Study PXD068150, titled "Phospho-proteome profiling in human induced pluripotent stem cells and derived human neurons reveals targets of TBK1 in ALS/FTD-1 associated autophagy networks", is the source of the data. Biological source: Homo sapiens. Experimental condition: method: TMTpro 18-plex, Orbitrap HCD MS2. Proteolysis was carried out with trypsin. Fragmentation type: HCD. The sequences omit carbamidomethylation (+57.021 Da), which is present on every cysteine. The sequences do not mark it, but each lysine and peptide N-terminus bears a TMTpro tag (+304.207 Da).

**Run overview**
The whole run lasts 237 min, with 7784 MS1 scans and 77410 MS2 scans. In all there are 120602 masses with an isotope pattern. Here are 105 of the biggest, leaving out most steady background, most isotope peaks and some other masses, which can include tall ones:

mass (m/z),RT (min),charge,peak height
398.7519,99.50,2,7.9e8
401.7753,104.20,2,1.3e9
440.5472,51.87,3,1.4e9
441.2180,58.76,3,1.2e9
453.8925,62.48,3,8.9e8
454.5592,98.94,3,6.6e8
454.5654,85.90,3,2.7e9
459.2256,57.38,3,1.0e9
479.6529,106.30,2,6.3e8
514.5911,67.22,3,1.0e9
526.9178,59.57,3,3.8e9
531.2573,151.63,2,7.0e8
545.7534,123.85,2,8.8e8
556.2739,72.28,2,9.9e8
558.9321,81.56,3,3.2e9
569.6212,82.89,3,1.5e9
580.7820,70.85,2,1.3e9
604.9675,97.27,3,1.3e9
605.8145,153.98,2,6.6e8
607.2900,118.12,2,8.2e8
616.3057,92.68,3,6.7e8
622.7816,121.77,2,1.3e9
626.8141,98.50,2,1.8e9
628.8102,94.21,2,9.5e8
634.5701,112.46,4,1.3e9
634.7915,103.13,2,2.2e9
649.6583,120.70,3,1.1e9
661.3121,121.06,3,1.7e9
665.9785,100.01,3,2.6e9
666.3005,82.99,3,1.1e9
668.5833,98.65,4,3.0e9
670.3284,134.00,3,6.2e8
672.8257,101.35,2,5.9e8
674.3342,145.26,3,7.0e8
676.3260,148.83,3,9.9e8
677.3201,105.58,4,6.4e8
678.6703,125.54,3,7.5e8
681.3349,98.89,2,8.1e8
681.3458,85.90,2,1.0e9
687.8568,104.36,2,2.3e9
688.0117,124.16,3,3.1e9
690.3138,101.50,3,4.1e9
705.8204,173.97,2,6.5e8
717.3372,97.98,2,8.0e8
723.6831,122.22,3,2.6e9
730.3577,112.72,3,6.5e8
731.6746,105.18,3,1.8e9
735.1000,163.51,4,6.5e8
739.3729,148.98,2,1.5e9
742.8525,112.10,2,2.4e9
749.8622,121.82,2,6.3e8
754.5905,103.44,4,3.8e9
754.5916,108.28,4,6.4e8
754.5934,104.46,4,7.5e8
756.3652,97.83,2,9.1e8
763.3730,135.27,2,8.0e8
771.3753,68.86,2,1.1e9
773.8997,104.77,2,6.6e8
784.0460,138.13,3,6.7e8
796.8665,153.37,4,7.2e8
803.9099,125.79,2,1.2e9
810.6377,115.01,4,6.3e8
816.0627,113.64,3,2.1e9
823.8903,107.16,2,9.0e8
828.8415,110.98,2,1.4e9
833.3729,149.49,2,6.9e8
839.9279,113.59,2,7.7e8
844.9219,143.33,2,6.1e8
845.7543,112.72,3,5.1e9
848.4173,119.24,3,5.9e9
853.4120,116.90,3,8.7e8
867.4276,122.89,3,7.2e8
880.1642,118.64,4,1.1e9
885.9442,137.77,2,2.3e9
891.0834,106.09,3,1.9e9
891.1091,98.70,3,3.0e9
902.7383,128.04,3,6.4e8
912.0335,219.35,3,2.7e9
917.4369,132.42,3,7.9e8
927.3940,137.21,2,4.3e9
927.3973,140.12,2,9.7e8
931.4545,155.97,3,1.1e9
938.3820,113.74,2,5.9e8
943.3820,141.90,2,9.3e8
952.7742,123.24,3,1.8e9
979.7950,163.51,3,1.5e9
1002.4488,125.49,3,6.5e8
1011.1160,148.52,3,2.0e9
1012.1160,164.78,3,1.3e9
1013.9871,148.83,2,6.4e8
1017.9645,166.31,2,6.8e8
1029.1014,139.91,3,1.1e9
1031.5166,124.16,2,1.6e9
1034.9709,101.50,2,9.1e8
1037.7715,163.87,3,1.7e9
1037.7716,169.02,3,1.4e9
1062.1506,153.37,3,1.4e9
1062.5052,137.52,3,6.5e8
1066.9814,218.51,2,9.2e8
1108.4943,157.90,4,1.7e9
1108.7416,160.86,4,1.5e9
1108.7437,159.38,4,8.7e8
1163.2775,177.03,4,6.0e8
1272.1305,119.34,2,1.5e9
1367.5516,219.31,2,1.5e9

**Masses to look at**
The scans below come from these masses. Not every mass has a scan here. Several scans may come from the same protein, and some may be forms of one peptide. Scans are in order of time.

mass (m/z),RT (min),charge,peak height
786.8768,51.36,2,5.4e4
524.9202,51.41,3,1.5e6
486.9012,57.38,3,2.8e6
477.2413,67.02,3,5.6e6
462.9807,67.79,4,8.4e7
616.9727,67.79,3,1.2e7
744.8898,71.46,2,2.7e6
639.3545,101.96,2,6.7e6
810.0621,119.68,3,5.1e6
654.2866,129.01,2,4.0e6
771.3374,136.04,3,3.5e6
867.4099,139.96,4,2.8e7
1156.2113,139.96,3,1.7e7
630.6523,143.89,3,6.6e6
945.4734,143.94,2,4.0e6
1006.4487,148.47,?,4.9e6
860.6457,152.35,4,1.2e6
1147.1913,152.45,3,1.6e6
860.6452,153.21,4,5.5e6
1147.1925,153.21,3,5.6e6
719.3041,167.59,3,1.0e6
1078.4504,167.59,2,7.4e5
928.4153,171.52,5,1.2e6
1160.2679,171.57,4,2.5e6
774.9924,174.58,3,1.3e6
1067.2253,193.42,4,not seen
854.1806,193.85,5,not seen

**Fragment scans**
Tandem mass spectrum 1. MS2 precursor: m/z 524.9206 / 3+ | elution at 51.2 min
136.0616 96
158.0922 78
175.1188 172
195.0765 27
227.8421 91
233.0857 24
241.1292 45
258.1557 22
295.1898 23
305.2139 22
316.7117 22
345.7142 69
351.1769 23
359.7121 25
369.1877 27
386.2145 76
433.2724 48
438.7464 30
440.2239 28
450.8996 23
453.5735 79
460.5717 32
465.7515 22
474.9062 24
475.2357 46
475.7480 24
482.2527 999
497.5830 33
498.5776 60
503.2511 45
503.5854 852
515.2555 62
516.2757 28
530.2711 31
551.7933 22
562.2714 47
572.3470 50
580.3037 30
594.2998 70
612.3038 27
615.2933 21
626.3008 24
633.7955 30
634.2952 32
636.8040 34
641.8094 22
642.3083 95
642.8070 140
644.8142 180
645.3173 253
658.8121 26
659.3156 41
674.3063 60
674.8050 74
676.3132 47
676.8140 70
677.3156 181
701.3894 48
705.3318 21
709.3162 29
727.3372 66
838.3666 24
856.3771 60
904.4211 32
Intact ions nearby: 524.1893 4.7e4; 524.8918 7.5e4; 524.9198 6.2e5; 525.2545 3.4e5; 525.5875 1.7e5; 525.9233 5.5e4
Matched peaks: y1-NH3 = 158.0922, y1 = 175.1188, y2-CH4SO = 258.1557, b2(2+) = 295.1898, cleaved tag = 305.2139, b3(2+) = 359.7121, y3-CH4SO = 386.2145, b1 = 433.2724, prec-CH4SO(3+) = 503.5854, y4-CH4SO = 515.2555, b6(2+) = 562.2714, b2-NH3 = 572.3470, b7(2+) = 626.3008, b3-NH3 = 701.3894
Potential peptides:
#1 QREM(ox)EEQM(ox)R (confidence 90%)
Protein: Splicing factor, proline- and glutamine-rich (SFPQ, P23246)

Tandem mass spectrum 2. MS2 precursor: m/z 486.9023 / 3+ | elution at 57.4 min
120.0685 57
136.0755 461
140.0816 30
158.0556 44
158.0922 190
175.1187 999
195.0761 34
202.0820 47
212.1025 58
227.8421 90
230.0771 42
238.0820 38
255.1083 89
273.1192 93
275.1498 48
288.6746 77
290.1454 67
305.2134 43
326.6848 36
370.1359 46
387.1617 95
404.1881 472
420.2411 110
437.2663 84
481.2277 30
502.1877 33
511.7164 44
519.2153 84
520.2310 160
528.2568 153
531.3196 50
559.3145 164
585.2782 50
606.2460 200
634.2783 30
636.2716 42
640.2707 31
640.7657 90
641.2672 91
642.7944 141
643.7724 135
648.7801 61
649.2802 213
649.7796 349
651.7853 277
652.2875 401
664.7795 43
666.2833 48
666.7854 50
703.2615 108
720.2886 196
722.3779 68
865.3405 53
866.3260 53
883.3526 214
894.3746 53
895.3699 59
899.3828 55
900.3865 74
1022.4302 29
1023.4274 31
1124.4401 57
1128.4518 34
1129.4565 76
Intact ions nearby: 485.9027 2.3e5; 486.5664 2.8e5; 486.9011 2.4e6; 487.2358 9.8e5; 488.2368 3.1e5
Matched peaks: immonium Y = 136.0755, y1-NH3 = 158.0922, y1 = 175.1187, int(NS) = 202.0820, int(DN) = 230.0771, y2-NH3 = 273.1192, b2(2+) = 288.6746, y2 = 290.1454, cleaved tag = 305.2134, y3-NH3 = 387.1617, y3 = 404.1881, b1 = 420.2411, prec-NH3(3+) = 481.2277, y4-NH3 = 502.1877, y8-NH3(2+) = 511.7164, y4 = 519.2153, y8(2+) = 520.2310, b6(2+) = 528.2568, b2-NH3 = 559.3145, b7(2+) = 585.2782, y5 = 606.2460, b8-NH3(2+) = 634.2783, b8(2+) = 642.7944, y6-NH3 = 703.2615, y6 = 720.2886, b3-NH3 = 722.3779, y7-H2O = 865.3405, y7-NH3 = 866.3260, y7 = 883.3526, y8-NH3 = 1022.4302, y8-NH3 isotope = 1023.4274
Potential peptides:
#1 DRYNSDNDR (confidence 99%)
Protein: RNA-binding protein 15 (RBM15, Q96T37)

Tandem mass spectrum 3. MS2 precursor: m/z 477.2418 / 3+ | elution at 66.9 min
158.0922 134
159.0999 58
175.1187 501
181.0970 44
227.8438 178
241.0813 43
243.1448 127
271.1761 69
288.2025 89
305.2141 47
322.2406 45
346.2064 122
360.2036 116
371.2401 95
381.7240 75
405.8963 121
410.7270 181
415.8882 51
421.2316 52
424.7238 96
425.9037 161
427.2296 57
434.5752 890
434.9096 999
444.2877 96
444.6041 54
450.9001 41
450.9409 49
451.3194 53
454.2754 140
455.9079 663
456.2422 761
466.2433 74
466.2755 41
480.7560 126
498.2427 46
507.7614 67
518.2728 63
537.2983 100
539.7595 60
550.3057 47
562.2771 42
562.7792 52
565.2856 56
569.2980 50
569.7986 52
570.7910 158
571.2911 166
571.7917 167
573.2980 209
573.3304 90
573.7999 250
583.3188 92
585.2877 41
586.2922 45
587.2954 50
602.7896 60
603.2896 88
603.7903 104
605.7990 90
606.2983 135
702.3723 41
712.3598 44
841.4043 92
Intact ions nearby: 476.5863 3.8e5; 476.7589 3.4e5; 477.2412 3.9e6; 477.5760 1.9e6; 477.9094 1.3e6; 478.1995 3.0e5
Matched peaks: y1-NH3 = 158.0922, y1 = 175.1187, y2-NH3 = 271.1761, y2 = 288.2025, cleaved tag = 305.2141, b3(2+) = 360.2036, y3-CH4SO = 371.2401, b4(2+) = 424.7238, prec-CH4SO(3+) = 455.9079, prec-CH4SO(3+) isotope = 456.2422, b5(2+) = 498.2427, y4-CH4SO = 518.2728, b2-NH3 = 573.3304, b3-NH3 = 702.3723
Potential peptides:
#1 REEEM(ox)M(ox)IR (confidence 90%)
Protein: Splicing factor, proline- and glutamine-rich (SFPQ, P23246)

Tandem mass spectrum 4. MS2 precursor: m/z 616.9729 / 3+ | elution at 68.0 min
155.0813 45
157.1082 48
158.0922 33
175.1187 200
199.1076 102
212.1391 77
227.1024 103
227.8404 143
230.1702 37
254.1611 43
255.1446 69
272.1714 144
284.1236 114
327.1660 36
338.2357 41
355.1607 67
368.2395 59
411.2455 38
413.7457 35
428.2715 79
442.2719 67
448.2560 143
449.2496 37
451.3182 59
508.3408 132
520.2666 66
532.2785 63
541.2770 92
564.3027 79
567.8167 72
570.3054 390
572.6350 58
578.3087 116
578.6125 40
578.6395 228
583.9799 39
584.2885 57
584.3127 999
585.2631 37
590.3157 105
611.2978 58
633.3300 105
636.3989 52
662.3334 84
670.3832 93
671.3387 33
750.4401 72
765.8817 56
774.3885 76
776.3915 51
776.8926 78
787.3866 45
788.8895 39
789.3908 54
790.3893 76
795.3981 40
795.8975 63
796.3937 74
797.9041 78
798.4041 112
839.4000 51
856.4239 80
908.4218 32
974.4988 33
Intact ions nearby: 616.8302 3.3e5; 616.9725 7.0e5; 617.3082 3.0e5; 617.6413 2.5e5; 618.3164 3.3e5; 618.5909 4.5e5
Matched peaks: y1-H2O = 157.1082, y1-NH3 = 158.0922, y1 = 175.1187, y2-H2O = 254.1611, y2-NH3 = 255.1446, y2 = 272.1714, y3-NH3 = 411.2455, b4(2+) = 413.7457, y3 = 428.2715, b1 = 442.2719, b5-H3PO4(2+) = 448.2560, y9-H3PO4(2+) = 541.2770, prec-H3PO4(3+) = 584.3127, int(PESDR) = 585.2631, prec-NH3(3+) = 611.2978, b9-H3PO4(2+) = 662.3334, b3 = 670.3832, y7-NH3 = 839.4000, y7 = 856.4239
Potential peptides:
#1 HLDRS(ph)PESDRPR (confidence 99%)
Protein: RNA-binding protein 15 (RBM15, Q96T37)

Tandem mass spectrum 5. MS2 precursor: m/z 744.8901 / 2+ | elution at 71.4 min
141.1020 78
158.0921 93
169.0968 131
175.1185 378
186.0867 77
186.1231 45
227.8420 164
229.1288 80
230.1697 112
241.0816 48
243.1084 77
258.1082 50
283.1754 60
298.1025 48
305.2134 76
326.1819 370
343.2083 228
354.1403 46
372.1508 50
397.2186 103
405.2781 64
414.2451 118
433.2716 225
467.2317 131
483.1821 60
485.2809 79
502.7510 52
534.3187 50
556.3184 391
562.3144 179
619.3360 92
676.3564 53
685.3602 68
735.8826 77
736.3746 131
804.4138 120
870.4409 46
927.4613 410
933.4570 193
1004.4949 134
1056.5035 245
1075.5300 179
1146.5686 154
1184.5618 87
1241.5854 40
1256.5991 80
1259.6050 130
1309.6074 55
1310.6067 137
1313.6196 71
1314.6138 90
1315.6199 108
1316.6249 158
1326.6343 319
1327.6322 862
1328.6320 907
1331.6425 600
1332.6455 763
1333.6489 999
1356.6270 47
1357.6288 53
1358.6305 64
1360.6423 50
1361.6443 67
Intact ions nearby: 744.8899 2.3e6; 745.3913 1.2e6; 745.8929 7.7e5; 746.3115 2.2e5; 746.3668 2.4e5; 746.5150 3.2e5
Matched peaks: y1-NH3 = 158.0921, y1 = 175.1185, y2-NH3 = 229.1288, int(GGQ) = 243.1084, cleaved tag = 305.2134, y3-NH3 = 326.1819, y3 = 343.2083, int(EGGQ) = 372.1508, y4-NH3 = 397.2186, a1 = 405.2781, y4 = 414.2451, b1 = 433.2716, y5 = 485.2809, a2 = 534.3187, y6 = 556.3184, b2 = 562.3144, b3 = 619.3360, b4 = 676.3564, y7 = 685.3602, prec-H2O(2+) = 735.8826, prec-NH3(2+) = 736.3746, b5 = 804.4138, y9 = 870.4409, y10 = 927.4613, b6 = 933.4570, b7 = 1004.4949, y11 = 1056.5035, b8 = 1075.5300, b9 = 1146.5686
Potential peptides:
#1 QEGGQEAAAPAR (confidence 99%)
Protein: DNA-binding protein SMUBP-2 (IGHMBP2, P38935)

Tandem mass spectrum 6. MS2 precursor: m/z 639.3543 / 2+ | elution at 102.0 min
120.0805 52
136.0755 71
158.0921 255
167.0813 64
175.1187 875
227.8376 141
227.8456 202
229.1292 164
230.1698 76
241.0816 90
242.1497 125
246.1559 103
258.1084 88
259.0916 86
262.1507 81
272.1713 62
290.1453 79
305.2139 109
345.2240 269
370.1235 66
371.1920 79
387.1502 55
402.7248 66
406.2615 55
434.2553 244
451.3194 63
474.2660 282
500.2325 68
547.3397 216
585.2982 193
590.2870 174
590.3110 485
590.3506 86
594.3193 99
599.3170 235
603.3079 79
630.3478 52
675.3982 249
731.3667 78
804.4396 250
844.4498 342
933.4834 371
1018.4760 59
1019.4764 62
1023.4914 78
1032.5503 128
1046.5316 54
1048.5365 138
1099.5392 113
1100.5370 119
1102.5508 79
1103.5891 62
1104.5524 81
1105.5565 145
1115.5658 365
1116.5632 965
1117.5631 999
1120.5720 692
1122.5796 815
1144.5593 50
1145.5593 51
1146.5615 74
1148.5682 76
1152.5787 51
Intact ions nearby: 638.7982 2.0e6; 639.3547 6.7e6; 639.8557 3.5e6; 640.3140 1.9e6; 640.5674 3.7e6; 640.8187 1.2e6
Matched peaks: y1-NH3 = 158.0921, y1 = 175.1187, y2-NH3 = 229.1292, y2 = 246.1559, cleaved tag = 305.2139, y3 = 345.2240, int(LQE) = 371.1920, int(QEE) = 387.1502, a1 = 406.2615, b1 = 434.2553, y4 = 474.2660, int(LQEE) = 500.2325, b2 = 547.3397, y5-H2O = 585.2982, y5 = 603.3079, prec-H2O(2+) = 630.3478, b3 = 675.3982, y6 = 731.3667, b4 = 804.4396, y7 = 844.4498, b5 = 933.4834, b6 = 1032.5503, b7 = 1103.5891
Potential peptides:
#1 ELQEEVAR (confidence 99%)
Protein: Kinesin-like protein KIF1C (KIF1C, O43896) (or a close relative)

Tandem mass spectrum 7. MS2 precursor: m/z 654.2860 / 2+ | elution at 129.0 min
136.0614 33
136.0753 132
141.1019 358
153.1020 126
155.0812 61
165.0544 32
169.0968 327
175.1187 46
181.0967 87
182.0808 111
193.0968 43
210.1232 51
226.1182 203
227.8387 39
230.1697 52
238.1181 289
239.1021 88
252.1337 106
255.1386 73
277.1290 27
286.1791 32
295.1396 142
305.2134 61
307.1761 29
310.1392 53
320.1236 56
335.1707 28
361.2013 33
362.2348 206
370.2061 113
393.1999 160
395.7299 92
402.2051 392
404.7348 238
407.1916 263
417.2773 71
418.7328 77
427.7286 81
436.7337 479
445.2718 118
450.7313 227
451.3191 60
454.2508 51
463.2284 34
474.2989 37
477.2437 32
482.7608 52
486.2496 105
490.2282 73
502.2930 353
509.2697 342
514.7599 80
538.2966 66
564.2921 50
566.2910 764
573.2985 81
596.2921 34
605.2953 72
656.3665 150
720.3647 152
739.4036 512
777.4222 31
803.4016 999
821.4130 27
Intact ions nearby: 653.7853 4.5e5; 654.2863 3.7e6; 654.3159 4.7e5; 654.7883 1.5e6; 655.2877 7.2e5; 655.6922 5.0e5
Matched peaks: immonium Y = 136.0753, y1 = 182.0808, int(PAG) = 226.1182, y2 = 239.1021, cleaved tag = 305.2134, y3 = 310.1392, b1 = 362.2348, y4 = 407.1916, b2-CH4SO = 445.2718, y5-H3PO4 = 490.2282, b3-CH4SO = 502.2930, b2 = 509.2697, a3 = 538.2966, b3 = 566.2910, prec-H3PO4(2+) = 605.2953, b5-CH4SO = 656.3665, b5 = 720.3647, b6-H3PO4 = 803.4016
Potential peptides:
#1 GM(ox)GPGT(ph)PAGY (confidence 99%)
Protein: Splicing factor, proline- and glutamine-rich (SFPQ, P23246)

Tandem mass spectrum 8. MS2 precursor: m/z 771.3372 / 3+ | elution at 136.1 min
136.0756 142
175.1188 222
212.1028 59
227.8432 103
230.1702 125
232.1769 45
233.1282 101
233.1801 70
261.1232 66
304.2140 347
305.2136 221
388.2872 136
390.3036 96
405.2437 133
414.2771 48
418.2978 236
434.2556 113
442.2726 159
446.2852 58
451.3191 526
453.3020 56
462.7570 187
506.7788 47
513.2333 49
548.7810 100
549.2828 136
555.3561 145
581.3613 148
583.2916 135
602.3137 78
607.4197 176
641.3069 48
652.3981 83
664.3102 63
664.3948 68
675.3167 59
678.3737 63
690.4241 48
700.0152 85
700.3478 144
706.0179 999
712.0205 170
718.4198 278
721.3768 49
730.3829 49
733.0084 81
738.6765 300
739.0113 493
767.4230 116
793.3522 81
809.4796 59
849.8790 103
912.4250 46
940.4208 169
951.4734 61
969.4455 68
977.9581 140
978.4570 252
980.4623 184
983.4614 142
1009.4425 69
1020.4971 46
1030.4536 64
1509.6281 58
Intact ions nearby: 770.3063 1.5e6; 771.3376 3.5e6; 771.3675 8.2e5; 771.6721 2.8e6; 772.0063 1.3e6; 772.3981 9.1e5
Matched peaks: immonium Y = 136.0756, y1 = 175.1188, y2(2+) = 304.2140, cleaved tag = 305.2136, a1 = 390.3036, y4(2+) = 405.2437, b1 = 418.2978, y5(2+) = 462.7570, y7(2+) = 548.7810, y7(2+) isotope = 549.2828, b2 = 581.3613, y8-H3PO4(2+) = 583.2916, y2 = 607.4197, b3 = 652.3981, prec-H3PO4(3+) = 738.6765, prec-H3PO4(3+) isotope = 739.0113, b4 = 767.4230, y4 = 809.4796, b6-H3PO4 = 951.4734
Potential peptides:
#1 LYADS(ph)DS(ph)GDDSDKR (confidence 99%)
Protein: Kinesin-like protein KIF1C (KIF1C, O43896)

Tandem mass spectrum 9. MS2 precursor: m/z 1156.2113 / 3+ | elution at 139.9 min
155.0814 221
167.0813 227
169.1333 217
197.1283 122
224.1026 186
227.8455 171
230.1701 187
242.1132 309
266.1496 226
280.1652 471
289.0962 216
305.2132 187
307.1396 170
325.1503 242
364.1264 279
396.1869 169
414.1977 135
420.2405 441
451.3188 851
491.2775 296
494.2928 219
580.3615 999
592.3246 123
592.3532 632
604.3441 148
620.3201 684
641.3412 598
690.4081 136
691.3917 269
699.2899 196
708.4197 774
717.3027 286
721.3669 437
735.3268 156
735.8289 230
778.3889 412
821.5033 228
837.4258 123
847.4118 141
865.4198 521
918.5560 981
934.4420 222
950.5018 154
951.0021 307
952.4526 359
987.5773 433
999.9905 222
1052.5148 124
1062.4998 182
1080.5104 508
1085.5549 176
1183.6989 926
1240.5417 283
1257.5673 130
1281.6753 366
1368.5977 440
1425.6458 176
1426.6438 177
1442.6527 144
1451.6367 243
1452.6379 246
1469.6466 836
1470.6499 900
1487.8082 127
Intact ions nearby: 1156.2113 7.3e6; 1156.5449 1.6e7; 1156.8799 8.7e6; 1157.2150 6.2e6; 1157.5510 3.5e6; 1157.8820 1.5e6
Matched peaks: int(PG) = 155.0814, int(PV-CO) = 169.1333, int(PV) = 197.1283, int(PGS-H2O) = 224.1026, int(PGS) = 242.1132, int(QC) = 289.0962, cleaved tag = 305.2132, int(PVS(ph)) = 364.1264, int(PGSTA) = 414.1977, b1 = 420.2405, y1 = 451.3188, b2 = 491.2775, y6-H3PO4(2+) = 494.2928, y2 = 580.3615, a3 = 592.3246, y8-H3PO4(2+) = 592.3532, b3 = 620.3201, y8(2+) = 641.3412, y3-H2O = 690.4081, y3-NH3 = 691.3917, y3 = 708.4197, b4 = 721.3669, b5 = 778.3889, y4 = 821.5033, a6 = 837.4258, b6-H2O = 847.4118, b6 = 865.4198, y5 = 918.5560, b7-H2O = 934.4420, y16-H3PO4(2+) = 950.5018, y16-H3PO4(2+) isotope = 951.0021, b7 = 952.4526, y6-H3PO4 = 987.5773, a8 = 1052.5148, b8-H2O = 1062.4998, b8 = 1080.5104, y6 = 1085.5549, y8-H3PO4 = 1183.6989, b9 = 1240.5417, y8 = 1281.6753, b10 = 1368.5977, b11-H2O = 1451.6367, b11-H2O isotope = 1452.6379, b11 = 1469.6466, b11 isotope = 1470.6499
Potential peptides:
#1 DAETGSSQCQTPGSTASSEPVS(ph)PLQEK (confidence 99%)
Protein: Rho GTPase-activating protein 32 (ARHGAP32, A7KAX9)

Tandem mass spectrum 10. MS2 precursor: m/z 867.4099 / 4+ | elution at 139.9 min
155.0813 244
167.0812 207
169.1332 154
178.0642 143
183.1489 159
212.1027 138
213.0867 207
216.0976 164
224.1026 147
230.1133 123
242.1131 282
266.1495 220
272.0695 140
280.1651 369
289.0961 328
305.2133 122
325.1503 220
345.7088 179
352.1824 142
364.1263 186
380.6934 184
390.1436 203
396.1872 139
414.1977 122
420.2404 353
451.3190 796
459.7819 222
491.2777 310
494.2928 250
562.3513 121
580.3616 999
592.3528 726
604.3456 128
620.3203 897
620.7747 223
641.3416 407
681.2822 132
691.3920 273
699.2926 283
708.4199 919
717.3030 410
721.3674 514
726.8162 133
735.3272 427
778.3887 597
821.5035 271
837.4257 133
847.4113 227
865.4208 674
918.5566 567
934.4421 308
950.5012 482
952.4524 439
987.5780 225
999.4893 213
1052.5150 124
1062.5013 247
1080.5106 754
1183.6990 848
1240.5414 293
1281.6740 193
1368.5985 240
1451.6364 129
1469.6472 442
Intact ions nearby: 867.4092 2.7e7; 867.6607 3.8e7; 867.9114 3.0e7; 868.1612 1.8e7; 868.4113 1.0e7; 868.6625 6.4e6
Same neutral mass as scan 9, in a different charge state and at about the same time. Recurring here: that scan's b11, y1, y2, y3, y4, y5, y8 and y8(2+).
Matched peaks: int(PG) = 155.0813, int(QT-H2O) = 212.1027, int(SQ) = 216.0976, int(PGS-H2O) = 224.1026, int(QT) = 230.1133, int(PGS) = 242.1131, int(QC) = 289.0961, cleaved tag = 305.2133, y3-H2O(2+) = 345.7088, int(PVS(ph)) = 364.1263, int(CQT) = 390.1436, int(PGSTA) = 414.1977, b1 = 420.2404, y1 = 451.3190, y5(2+) = 459.7819, b2 = 491.2777, y6-H3PO4(2+) = 494.2928, y2-H2O = 562.3513, y2 = 580.3616, y8-H3PO4(2+) = 592.3528, b3 = 620.3203, y8(2+) = 641.3416, y3-NH3 = 691.3920, y3 = 708.4199, b4 = 721.3674, b5 = 778.3887, y4 = 821.5035, a6 = 837.4257, b6-H2O = 847.4113, b6 = 865.4208, y5 = 918.5566, b7-H2O = 934.4421, y16-H3PO4(2+) = 950.5012, b7 = 952.4524, y6-H3PO4 = 987.5780, y16(2+) = 999.4893, a8 = 1052.5150, b8-H2O = 1062.5013, b8 = 1080.5106, y8-H3PO4 = 1183.6990, b9 = 1240.5414, y8 = 1281.6740, b10 = 1368.5985, b11-H2O = 1451.6364, b11 = 1469.6472
Potential peptides:
#1 DAETGSSQCQTPGSTASSEPVS(ph)PLQEK (confidence 99%)
Protein: Rho GTPase-activating protein 32 (ARHGAP32, A7KAX9)

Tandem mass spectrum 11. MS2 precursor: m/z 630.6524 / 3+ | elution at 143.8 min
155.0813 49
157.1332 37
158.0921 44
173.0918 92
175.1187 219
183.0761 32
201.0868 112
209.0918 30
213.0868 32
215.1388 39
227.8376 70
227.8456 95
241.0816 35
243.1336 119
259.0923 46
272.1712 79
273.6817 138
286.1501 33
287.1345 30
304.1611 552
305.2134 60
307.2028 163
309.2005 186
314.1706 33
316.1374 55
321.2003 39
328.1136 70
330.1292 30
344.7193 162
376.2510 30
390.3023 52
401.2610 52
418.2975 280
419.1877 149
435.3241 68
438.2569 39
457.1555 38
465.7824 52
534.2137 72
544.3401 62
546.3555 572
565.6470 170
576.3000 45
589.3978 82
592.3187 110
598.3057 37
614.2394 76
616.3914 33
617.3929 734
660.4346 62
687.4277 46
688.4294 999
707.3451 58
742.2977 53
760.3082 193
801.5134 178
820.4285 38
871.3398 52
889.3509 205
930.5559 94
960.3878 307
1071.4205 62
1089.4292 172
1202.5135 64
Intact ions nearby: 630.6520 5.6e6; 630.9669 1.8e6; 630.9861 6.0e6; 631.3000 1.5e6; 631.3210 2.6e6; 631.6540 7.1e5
Matched peaks: y1-NH3 = 158.0921, int(EA-CO) = 173.0918, y1 = 175.1187, int(EA-H2O) = 183.0761, int(EA) = 201.0868, int(PD) = 213.0868, int(LE-CO) = 215.1388, int(EE-H2O) = 241.0816, int(LE) = 243.1336, int(EE) = 259.0923, y2-H2O = 286.1501, y2-NH3 = 287.1345, y2 = 304.1611, cleaved tag = 305.2134, int(ALE) = 314.1706, y5(2+) = 316.1374, int(PDD) = 328.1136, int(EAE) = 330.1292, a1 = 390.3023, b1 = 418.2975, y3 = 419.1877, int(EPDD) = 457.1555, y4 = 534.2137, b2 = 546.3555, a3 = 589.3978, y5-NH3 = 614.2394, b3 = 617.3929, a4 = 660.4346, b4 = 688.4294, y6-H2O = 742.2977, y6 = 760.3082, b5 = 801.5134, y7-H2O = 871.3398, y7 = 889.3509, b6 = 930.5559, y8 = 960.3878, y9-H2O = 1071.4205, y9 = 1089.4292, y10 = 1202.5135
Potential peptides:
#1 LQAALEAEEPDDER (confidence 99%)
Protein: Heterogeneous nuclear ribonucleoprotein U-like protein 1 (HNRNPUL1, Q9BUJ2)

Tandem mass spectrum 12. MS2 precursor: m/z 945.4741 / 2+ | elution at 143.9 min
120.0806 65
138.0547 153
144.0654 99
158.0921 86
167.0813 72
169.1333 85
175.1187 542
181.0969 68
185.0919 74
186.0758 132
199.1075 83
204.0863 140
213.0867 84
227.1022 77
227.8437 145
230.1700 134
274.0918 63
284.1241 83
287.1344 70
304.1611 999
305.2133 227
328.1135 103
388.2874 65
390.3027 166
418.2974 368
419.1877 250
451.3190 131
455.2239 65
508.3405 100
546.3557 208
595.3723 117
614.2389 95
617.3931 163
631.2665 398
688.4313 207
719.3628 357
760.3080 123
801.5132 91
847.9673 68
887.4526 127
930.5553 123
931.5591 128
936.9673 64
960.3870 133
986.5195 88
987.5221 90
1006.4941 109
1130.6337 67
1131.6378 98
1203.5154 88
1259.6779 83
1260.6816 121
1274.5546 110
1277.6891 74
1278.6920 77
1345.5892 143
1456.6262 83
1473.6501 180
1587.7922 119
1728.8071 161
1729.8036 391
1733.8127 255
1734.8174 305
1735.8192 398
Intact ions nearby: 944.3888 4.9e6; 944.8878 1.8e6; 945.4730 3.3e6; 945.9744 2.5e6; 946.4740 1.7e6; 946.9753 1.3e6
Same neutral mass as scan 11, at another charge and at about the same time. The peaks in common include scan 11's b4, b5, b6, y1, y2, y3, y6 and y8.
Matched peaks: y1-NH3 = 158.0921, y1 = 175.1187, int(PD-CO) = 185.0919, int(EP-CO) = 199.1075, int(PD) = 213.0867, int(EP) = 227.1022, y2-NH3 = 287.1344, y2 = 304.1611, cleaved tag = 305.2133, int(PDD) = 328.1135, a1 = 390.3027, b1 = 418.2974, y3 = 419.1877, b2 = 546.3557, y5-NH3 = 614.2389, b3 = 617.3931, y5 = 631.2665, b4 = 688.4313, y6 = 760.3080, b5 = 801.5132, b6 = 930.5553, b6 isotope = 931.5591, prec-NH3(2+) = 936.9673, y8 = 960.3870, b8 = 1130.6337, b9 = 1259.6779, b9 isotope = 1260.6816
Potential peptides:
#1 LQAALEAEEPDDER (confidence 99%)
Protein: Heterogeneous nuclear ribonucleoprotein U-like protein 1 (HNRNPUL1, Q9BUJ2)

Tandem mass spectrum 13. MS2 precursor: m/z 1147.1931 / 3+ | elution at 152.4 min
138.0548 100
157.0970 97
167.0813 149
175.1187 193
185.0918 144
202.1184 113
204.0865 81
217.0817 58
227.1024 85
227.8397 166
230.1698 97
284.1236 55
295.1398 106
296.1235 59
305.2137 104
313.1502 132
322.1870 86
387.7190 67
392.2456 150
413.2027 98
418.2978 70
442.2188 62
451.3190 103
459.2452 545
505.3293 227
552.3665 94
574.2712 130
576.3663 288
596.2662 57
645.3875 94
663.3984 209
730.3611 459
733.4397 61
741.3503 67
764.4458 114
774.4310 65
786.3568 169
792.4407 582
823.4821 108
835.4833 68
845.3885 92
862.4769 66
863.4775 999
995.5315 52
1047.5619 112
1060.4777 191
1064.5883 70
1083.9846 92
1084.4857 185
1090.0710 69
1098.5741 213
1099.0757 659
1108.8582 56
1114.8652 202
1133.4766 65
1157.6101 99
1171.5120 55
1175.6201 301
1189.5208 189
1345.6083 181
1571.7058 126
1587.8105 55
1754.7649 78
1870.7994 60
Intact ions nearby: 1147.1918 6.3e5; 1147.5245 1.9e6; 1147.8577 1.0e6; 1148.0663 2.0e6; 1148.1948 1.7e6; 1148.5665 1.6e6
Matched peaks: int(GV) = 157.0970, int(PS-H2O) = 167.0813, y1 = 175.1187, int(PS) = 185.0918, int(SE) = 217.0817, int(PE) = 227.1024, int(PEG) = 284.1236, int(PSQ-H2O) = 295.1398, cleaved tag = 305.2137, int(PSQ) = 313.1502, y2 = 322.1870, b1 = 392.2456, y3-NH3 = 442.2188, y3 = 459.2452, b2 = 505.3293, y4 = 574.2712, b3 = 576.3663, b4-H2O = 645.3875, b4 = 663.3984, y6 = 730.3611, a5 = 764.4458, b5-H2O = 774.4310, y14(2+) = 786.3568, b5 = 792.4407, a6 = 835.4833, y7 = 845.3885, b6 = 863.4775, b8 = 1047.5619, y9 = 1060.4777, y21-H3PO4(2+) = 1083.9846, y21-H3PO4(2+) isotope = 1084.4857, b9-H2O = 1157.6101, y10-H2O = 1171.5120, b9 = 1175.6201, y10 = 1189.5208, y12 = 1345.6083, y14 = 1571.7058, y17-H2O = 1754.7649
Potential peptides:
#1 SLASEAPSQPS(ph)LN(deam)GGSPEGVESQDGVDHFR (confidence 65%)
#2 SLASEAPSQPSLNGGS(ph)PEGVESQDGVDHFR isolated at M+1 (confidence 25%)
Protein: DNA-binding protein SMUBP-2 (IGHMBP2, P38935)

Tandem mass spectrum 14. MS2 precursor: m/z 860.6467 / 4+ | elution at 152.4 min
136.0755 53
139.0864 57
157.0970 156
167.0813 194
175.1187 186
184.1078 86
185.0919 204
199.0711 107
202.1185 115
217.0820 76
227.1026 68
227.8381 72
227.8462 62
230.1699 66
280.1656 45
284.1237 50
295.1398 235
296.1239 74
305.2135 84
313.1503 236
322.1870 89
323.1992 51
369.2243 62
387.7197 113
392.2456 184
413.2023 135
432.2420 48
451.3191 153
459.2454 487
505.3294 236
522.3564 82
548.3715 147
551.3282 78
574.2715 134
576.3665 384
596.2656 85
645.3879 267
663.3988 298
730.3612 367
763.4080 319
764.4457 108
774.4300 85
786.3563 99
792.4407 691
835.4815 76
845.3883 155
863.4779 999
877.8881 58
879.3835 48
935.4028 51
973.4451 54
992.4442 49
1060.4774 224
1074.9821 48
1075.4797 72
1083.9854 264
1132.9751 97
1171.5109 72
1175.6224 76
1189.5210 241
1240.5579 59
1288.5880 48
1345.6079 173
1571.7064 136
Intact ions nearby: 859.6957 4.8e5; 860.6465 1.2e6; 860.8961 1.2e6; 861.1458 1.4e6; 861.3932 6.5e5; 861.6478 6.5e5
Matched peaks: int(GV) = 157.0970, int(PS-H2O) = 167.0813, y1 = 175.1187, int(PS) = 185.0919, int(SE-H2O) = 199.0711, int(SE) = 217.0820, int(PE) = 227.1026, int(PEG) = 284.1237, int(PSQ-H2O) = 295.1398, cleaved tag = 305.2135, int(PSQ) = 313.1503, y2 = 322.1870, b1 = 392.2456, int(PSLN(deam)) = 413.2023, y3 = 459.2454, b2 = 505.3294, a3 = 548.3715, y4 = 574.2715, b3 = 576.3665, b4-H2O = 645.3879, b4 = 663.3988, y6 = 730.3612, a5 = 764.4457, b5-H2O = 774.4300, y14(2+) = 786.3563, b5 = 792.4407, a6 = 835.4815, y7 = 845.3883, b6 = 863.4779, y17-H3PO4(2+) = 877.8881, y18-H3PO4(2+) = 935.4028, y8 = 973.4451, y9 = 1060.4774, y21-H3PO4(2+) = 1083.9854, y21(2+) = 1132.9751, y10-H2O = 1171.5109, b9 = 1175.6224, y10 = 1189.5210, y11 = 1288.5880, y12 = 1345.6079, y14 = 1571.7064
Potential peptides:
#1 SLASEAPSQPSLN(deam)GGS(ph)PEGVESQDGVDHFR (confidence 90%)
Protein: DNA-binding protein SMUBP-2 (IGHMBP2, P38935)

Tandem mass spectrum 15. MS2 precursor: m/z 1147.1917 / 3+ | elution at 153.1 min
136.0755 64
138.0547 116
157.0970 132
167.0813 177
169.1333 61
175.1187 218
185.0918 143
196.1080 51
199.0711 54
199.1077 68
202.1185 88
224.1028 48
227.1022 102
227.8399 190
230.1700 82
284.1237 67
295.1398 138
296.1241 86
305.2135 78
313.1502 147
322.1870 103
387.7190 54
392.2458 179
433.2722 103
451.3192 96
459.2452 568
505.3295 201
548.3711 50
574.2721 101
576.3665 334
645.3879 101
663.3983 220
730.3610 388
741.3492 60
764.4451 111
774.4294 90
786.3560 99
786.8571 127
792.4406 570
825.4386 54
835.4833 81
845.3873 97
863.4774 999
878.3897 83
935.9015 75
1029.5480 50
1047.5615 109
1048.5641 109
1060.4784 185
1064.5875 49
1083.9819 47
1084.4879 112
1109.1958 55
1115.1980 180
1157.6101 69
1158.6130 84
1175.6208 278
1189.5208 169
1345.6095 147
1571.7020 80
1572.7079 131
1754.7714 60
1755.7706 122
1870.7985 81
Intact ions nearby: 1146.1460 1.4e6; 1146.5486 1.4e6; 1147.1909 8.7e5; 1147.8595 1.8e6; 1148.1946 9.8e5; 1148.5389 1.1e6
The same neutral mass as scan 14, in a different charge state. The peaks in common include scan 14's y4, y6, y7, y9, y10, y12, y14 and y14(2+).
Matched peaks: int(GV) = 157.0970, int(PS-H2O) = 167.0813, y1 = 175.1187, int(PS) = 185.0918, int(PE-CO) = 199.1077, int(PE) = 227.1022, int(PEG) = 284.1237, int(PSQ-H2O) = 295.1398, cleaved tag = 305.2135, int(PSQ) = 313.1502, y2 = 322.1870, b1 = 392.2458, y3 = 459.2452, b2 = 505.3295, a3 = 548.3711, y4 = 574.2721, b3 = 576.3665, b4-H2O = 645.3879, b4 = 663.3983, y6 = 730.3610, a5 = 764.4451, b5-H2O = 774.4294, y14(2+) = 786.3560, y14(2+) isotope = 786.8571, b5 = 792.4406, a6 = 835.4833, y7 = 845.3873, b6 = 863.4774, b8-H2O = 1029.5480, b8 = 1047.5615, b8 isotope = 1048.5641, y9 = 1060.4784, y21-H3PO4(2+) = 1083.9819, y21-H3PO4(2+) isotope = 1084.4879, b9-H2O = 1157.6101, b9-H2O isotope = 1158.6130, b9 = 1175.6208, y10 = 1189.5208, y12 = 1345.6095, y14 = 1571.7020, y14 isotope = 1572.7079, y17-H3PO4 = 1754.7714, y17-H3PO4 isotope = 1755.7706
Potential peptides:
#1 SLASEAPSQPSLN(deam)GGS(ph)PEGVESQDGVDHFR (confidence 90%)
Protein: DNA-binding protein SMUBP-2 (IGHMBP2, P38935)

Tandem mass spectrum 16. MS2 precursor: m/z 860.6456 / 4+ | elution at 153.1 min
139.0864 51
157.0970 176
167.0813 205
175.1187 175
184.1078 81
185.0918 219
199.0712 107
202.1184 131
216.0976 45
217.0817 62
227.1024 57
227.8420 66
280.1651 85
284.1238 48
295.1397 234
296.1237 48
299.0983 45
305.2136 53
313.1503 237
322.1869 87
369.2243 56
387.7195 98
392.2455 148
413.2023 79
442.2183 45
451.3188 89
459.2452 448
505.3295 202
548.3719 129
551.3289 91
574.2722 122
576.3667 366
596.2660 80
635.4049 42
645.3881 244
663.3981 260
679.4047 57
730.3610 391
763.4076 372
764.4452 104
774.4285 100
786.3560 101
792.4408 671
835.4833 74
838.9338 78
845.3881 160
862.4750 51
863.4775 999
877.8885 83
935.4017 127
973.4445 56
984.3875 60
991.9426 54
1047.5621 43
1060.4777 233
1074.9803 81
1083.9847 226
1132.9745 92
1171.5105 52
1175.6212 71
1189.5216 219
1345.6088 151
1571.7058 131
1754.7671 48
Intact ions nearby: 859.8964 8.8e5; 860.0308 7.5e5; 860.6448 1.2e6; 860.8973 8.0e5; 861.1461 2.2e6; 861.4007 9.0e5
The same neutral mass as scan 15, at another charge and at about the same time. The peaks in common include scan 15's y4, y6, y7, y9, y10, y12, y14 and y14(2+).
Matched peaks: int(GV) = 157.0970, int(PS-H2O) = 167.0813, y1 = 175.1187, int(PS) = 185.0918, int(SE-H2O) = 199.0712, int(SQ) = 216.0976, int(SE) = 217.0817, int(PE) = 227.1024, int(PEG) = 284.1238, int(PSQ-H2O) = 295.1397, cleaved tag = 305.2136, int(PSQ) = 313.1503, y2 = 322.1869, b1 = 392.2455, int(PSLN(deam)) = 413.2023, y3-NH3 = 442.2183, y3 = 459.2452, b2 = 505.3295, a3 = 548.3719, y4 = 574.2722, b3 = 576.3667, a4 = 635.4049, b4-H2O = 645.3881, b4 = 663.3981, y6 = 730.3610, a5 = 764.4452, b5-H2O = 774.4285, y14(2+) = 786.3560, b5 = 792.4408, a6 = 835.4833, y7 = 845.3881, b6 = 863.4775, y17-H3PO4(2+) = 877.8885, y18-H3PO4(2+) = 935.4017, y8 = 973.4445, y18(2+) = 984.3875, y19-H3PO4(2+) = 991.9426, b8 = 1047.5621, y9 = 1060.4777, y21-H3PO4(2+) = 1083.9847, y21(2+) = 1132.9745, y10-H2O = 1171.5105, b9 = 1175.6212, y10 = 1189.5216, y12 = 1345.6088, y14 = 1571.7058, y17-H3PO4 = 1754.7671
Potential peptides:
#1 SLASEAPSQPSLN(deam)GGS(ph)PEGVESQDGVDHFR (confidence 90%)
Protein: DNA-binding protein SMUBP-2 (IGHMBP2, P38935)

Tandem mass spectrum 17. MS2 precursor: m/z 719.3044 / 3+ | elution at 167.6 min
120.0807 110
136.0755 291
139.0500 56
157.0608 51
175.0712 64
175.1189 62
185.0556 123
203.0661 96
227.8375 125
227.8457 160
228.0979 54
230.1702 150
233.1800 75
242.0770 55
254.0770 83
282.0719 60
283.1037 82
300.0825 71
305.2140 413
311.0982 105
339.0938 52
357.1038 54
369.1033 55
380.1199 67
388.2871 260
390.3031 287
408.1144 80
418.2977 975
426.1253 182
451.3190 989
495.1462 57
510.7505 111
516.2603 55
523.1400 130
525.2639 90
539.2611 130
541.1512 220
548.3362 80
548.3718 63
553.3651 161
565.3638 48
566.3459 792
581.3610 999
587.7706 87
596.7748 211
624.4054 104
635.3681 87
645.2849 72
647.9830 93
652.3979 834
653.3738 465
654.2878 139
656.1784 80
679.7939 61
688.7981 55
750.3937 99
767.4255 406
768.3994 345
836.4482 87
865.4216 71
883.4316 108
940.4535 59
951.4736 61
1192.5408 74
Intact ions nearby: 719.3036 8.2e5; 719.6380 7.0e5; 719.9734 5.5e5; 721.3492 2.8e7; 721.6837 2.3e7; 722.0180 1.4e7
Against scan 8, the neutral mass is about 156.10 Da lighter. Recurring here: that scan's b1, b2, b3 and b4. Shifted by that mass: that scan's y2 to 451.3190 (y1 here), y4 to 653.3738 (y3 here).
Matched peaks: immonium Y = 136.0755, int(DS-CO) = 175.0712, int(DS-H2O) = 185.0556, int(DS) = 203.0661, cleaved tag = 305.2140, a1 = 390.3031, b1 = 418.2977, y1 = 451.3190, y2-H2O = 548.3362, a2 = 553.3651, y2 = 566.3459, b2 = 581.3610, a3 = 624.4054, y3-H2O = 635.3681, b3 = 652.3979, y3 = 653.3738, y4-H2O = 750.3937, b4 = 767.4255, y4 = 768.3994, b5-H3PO4 = 836.4482, y5-H2O = 865.4216, y5 = 883.4316, y6 = 940.4535, b6-H3PO4 = 951.4736
Potential peptides:
#1 LYADS(ph)DS(ph)GDDSDK (confidence 99%)
Protein: Kinesin-like protein KIF1C (KIF1C, O43896)

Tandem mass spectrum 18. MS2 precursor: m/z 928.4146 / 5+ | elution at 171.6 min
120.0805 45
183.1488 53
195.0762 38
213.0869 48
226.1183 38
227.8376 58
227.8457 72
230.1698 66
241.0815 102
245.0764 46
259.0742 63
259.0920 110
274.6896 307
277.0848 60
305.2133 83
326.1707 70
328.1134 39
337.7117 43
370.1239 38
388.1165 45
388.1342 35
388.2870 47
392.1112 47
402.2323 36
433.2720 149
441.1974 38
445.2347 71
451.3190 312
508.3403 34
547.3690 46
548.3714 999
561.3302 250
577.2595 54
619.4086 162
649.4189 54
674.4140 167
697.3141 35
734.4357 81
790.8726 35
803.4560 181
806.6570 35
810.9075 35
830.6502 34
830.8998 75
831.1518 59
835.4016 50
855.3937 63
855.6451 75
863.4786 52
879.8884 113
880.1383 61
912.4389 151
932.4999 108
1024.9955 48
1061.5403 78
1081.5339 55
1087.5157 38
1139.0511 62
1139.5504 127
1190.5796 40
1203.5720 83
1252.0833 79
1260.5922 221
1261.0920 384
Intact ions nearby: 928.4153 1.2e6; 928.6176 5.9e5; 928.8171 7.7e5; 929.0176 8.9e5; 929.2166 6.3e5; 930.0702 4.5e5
Matched peaks: immonium F = 120.0805, int(PQ) = 226.1183, int(EE-H2O) = 241.0815, int(DE) = 245.0764, int(EM(ox)-H2O) = 259.0742, int(EE) = 259.0920, y2(2+) = 274.6896, int(EM(ox)) = 277.0848, cleaved tag = 305.2133, int(PLD) = 326.1707, int(EEE-H2O) = 370.1239, int(EEE) = 388.1342, int(M(ox)ED) = 392.1112, b1 = 433.2720, int(PLDD) = 441.1974, y1 = 451.3190, y2 = 548.3714, b2 = 561.3302, y3 = 619.4086, b3 = 674.4140, int(PQIDEN) = 697.3141, y4 = 734.4357, b4 = 803.4560, y5 = 863.4786, b12(2+) = 912.4389, b5 = 932.4999, b14(2+) = 1024.9955, b6 = 1061.5403, b15(2+) = 1081.5339, b16(2+) = 1139.0511, y7 = 1139.5504, b7 = 1190.5796, b17(2+) = 1203.5720, b18-NH3(2+) = 1252.0833, b18(2+) = 1260.5922, b18(2+) isotope = 1261.0920
Potential peptides:
#1 QQLEEEEENFSRPQIDENPLDDNS(ph)EEEM(ox)EDAPK (confidence 99%)
Protein: DnaJ homolog subfamily C member 21 (DNAJC21, Q5F1R6)

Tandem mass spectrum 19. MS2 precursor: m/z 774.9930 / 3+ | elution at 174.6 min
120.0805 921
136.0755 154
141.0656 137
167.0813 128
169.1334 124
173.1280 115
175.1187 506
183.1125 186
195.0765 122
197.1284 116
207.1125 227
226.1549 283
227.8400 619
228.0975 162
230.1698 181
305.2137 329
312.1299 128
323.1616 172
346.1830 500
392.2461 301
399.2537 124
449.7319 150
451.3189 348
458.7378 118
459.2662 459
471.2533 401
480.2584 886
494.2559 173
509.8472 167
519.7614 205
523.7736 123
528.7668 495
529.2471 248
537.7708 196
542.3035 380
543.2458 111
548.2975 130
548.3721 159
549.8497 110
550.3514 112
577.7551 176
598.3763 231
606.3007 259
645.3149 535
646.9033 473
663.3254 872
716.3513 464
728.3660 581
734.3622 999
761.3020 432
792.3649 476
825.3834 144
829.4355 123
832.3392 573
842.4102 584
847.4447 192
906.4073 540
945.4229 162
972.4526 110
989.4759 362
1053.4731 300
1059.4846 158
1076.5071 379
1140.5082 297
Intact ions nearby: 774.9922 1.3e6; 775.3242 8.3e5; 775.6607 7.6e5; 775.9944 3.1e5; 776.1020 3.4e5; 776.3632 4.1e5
Matched peaks: immonium F = 120.0805, y1 = 175.1187, cleaved tag = 305.2137, y3 = 346.1830, b1 = 392.2461, y4 = 459.2662, y5-CH4SO = 542.3035, b3-H3PO4 = 548.2975, y5 = 606.3007, b4-H3PO4 = 663.3254, y7-CH4SO = 728.3660, b5-H3PO4 = 734.3622, b4 = 761.3020, y7 = 792.3649, b5 = 832.3392, y8-CH4SO = 842.4102, b6-H3PO4 = 847.4447, y8 = 906.4073, b6 = 945.4229, y9-CH4SO = 989.4759, y9 = 1053.4731, y10-CH4SO = 1076.5071, y10 = 1140.5082
Potential peptides:
#1 SS(ph)SDALS(ph)ASFNGEM(ox)LGNR (confidence 50%)
#2 SSS(ph)DALS(ph)ASFNGEM(ox)LGNR (confidence 45%)
The fragments leave the site open.
Protein: Rho GTPase-activating protein 32 (ARHGAP32, A7KAX9)

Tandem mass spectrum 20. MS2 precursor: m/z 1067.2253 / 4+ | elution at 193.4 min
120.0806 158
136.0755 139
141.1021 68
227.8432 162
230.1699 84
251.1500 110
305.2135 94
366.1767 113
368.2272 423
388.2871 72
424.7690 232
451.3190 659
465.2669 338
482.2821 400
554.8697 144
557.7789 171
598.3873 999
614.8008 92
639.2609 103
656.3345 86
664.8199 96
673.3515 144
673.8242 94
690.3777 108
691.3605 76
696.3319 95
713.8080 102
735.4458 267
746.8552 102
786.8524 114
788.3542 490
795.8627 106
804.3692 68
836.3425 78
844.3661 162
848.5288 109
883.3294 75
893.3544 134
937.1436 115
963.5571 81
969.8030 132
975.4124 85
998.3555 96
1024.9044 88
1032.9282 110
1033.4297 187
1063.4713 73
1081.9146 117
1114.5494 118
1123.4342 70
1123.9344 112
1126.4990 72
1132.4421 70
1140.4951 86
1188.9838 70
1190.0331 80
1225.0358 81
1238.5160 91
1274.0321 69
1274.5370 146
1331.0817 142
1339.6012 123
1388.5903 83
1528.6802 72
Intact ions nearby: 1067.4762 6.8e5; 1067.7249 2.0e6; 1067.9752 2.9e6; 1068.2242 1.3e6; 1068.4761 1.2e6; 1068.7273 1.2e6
Matched peaks: immonium F = 120.0806, immonium Y = 136.0755, cleaved tag = 305.2135, int(DLH) = 366.1767, y3(2+) = 368.2272, y4(2+) = 424.7690, y1 = 451.3190, y5(2+) = 482.2821, y2 = 598.3873, int(PPAEED) = 639.2609, y3 = 735.4458, y4 = 848.5288, y5 = 963.5571
Potential peptides:
#1 S(ph)PQPPAEEDEDDFDDTLVAIDTY(ph)NCDLHFK isolated at M+1 (confidence 40%)
#2 S(ph)PQPPAEEDEDDFDDT(ph)LVAIDTYNCDLHFK isolated at M+1 (confidence 5%)
#3 something unlisted (confidence 55%)
The fragments leave the site open.
Protein: Heterogeneous nuclear ribonucleoprotein U-like protein 1 (HNRNPUL1, Q9BUJ2), if the peptide is right

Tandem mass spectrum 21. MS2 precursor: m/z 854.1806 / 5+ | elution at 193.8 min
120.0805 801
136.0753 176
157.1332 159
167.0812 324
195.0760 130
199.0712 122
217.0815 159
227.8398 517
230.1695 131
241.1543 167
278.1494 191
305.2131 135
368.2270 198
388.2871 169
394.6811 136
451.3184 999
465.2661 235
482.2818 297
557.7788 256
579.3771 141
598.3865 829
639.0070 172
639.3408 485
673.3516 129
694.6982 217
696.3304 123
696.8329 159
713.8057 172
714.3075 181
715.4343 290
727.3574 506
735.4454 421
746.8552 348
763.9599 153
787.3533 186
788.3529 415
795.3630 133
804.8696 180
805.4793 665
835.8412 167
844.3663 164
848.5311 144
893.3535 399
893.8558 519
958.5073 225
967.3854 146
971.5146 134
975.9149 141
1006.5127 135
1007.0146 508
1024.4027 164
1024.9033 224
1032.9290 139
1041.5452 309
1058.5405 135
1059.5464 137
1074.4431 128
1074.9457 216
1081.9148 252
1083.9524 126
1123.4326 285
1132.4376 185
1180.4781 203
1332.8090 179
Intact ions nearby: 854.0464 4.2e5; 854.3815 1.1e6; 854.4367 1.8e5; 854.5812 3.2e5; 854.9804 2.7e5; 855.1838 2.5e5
Matched peaks: immonium F = 120.0805, immonium Y = 136.0753, cleaved tag = 305.2131, y3(2+) = 368.2270, y1 = 451.3184, y5(2+) = 482.2818, y2 = 598.3865, y3 = 735.4454, y4 = 848.5311
Potential peptides:
#1 S(ph)PQPPAEEDEDDFDDTLVAIDTY(ph)NCDLHFK isolated at M+2 (confidence 40%)
#2 S(ph)PQPPAEEDEDDFDDT(ph)LVAIDTYNCDLHFK isolated at M+2 (confidence 5%)
#3 something unlisted (confidence 55%)
The fragments leave the site open.
Protein: Heterogeneous nuclear ribonucleoprotein U-like protein 1 (HNRNPUL1, Q9BUJ2), if the peptide is right

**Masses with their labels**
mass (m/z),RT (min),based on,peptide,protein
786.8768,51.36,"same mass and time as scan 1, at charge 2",QREM(ox)EEQM(ox)R,SFPQ
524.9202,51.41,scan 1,QREM(ox)EEQM(ox)R,SFPQ
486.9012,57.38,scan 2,DRYNSDNDR,RBM15
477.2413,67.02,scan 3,REEEM(ox)M(ox)IR,SFPQ
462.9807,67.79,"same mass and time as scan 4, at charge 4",HLDRS(ph)PESDRPR,RBM15
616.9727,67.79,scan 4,HLDRS(ph)PESDRPR,RBM15
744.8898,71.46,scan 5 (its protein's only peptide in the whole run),QEGGQEAAAPAR,IGHMBP2 (rests on one peptide)
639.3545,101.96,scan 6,ELQEEVAR,KIF1C (or a close relative)
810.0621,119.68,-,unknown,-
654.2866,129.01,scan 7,GM(ox)GPGT(ph)PAGY,SFPQ
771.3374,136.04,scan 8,LYADS(ph)DS(ph)GDDSDKR,KIF1C
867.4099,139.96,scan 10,DAETGSSQCQTPGSTASSEPVS(ph)PLQEK,ARHGAP32
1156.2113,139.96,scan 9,DAETGSSQCQTPGSTASSEPVS(ph)PLQEK,ARHGAP32
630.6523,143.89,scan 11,LQAALEAEEPDDER,HNRNPUL1
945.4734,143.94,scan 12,LQAALEAEEPDDER,HNRNPUL1
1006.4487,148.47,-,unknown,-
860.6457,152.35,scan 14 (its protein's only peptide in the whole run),SLASEAPSQPSLN(deam)GGS(ph)PEGVESQDGVDHFR,IGHMBP2 (rests on one peptide)
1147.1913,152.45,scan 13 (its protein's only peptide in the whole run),SLASEAPSQPS(ph)LN(deam)GGSPEGVESQDGVDHFR (modification uncertain),IGHMBP2 (rests on one peptide)
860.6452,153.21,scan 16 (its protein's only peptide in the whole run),SLASEAPSQPSLN(deam)GGS(ph)PEGVESQDGVDHFR,IGHMBP2 (rests on one peptide)
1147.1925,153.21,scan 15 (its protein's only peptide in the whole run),SLASEAPSQPSLN(deam)GGS(ph)PEGVESQDGVDHFR,IGHMBP2 (rests on one peptide)
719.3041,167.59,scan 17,LYADS(ph)DS(ph)GDDSDK,KIF1C
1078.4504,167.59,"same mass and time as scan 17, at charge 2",LYADS(ph)DS(ph)GDDSDK,KIF1C
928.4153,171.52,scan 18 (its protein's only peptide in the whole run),QQLEEEEENFSRPQIDENPLDDNS(ph)EEEM(ox)EDAPK,DNAJC21 (rests on one peptide)
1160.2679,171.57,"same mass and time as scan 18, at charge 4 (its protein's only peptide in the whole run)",QQLEEEEENFSRPQIDENPLDDNS(ph)EEEM(ox)EDAPK,DNAJC21 (rests on one peptide)
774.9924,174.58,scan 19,SS(ph)SDALS(ph)ASFNGEM(ox)LGNR (site uncertain),ARHGAP32
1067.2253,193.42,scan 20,S(ph)PQPPAEEDEDDFDDTLVAIDTY(ph)NCDLHFK isolated at M+1 (only a guess),"HNRNPUL1, if the peptide is right"
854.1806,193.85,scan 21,S(ph)PQPPAEEDEDDFDDTLVAIDTY(ph)NCDLHFK isolated at M+2 (only a guess),"HNRNPUL1, if the peptide is right"

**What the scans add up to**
- Scans 1, 3 and 7: 3 peptides of Splicing factor, proline- and glutamine-rich (SFPQ, P23246). These scans cover residues 574-590 and 682-691 of its 707 residues.
- Scans 2 and 4: 2 peptides of RNA-binding protein 15 (RBM15, Q96T37). These scans cover residues 652-663 and 682-690 of its 977 residues.
- Scans 5, 13, 14, 15 and 16: 2 peptides of DNA-binding protein SMUBP-2 (IGHMBP2, P38935). These scans cover residues 680-691 and 701-730 of its 993 residues.
- Scans 6, 8 and 17: 3 peptides of Kinesin-like protein KIF1C (KIF1C, O43896). These scans cover residues 365-372 and 670-683 of its 1103 residues. 1 of the peptides could also come from a close relative.
- Scans 9, 10 and 19: 2 peptides of Rho GTPase-activating protein 32 (ARHGAP32, A7KAX9). These scans cover residues 730-747 and 835-861 of its 2087 residues.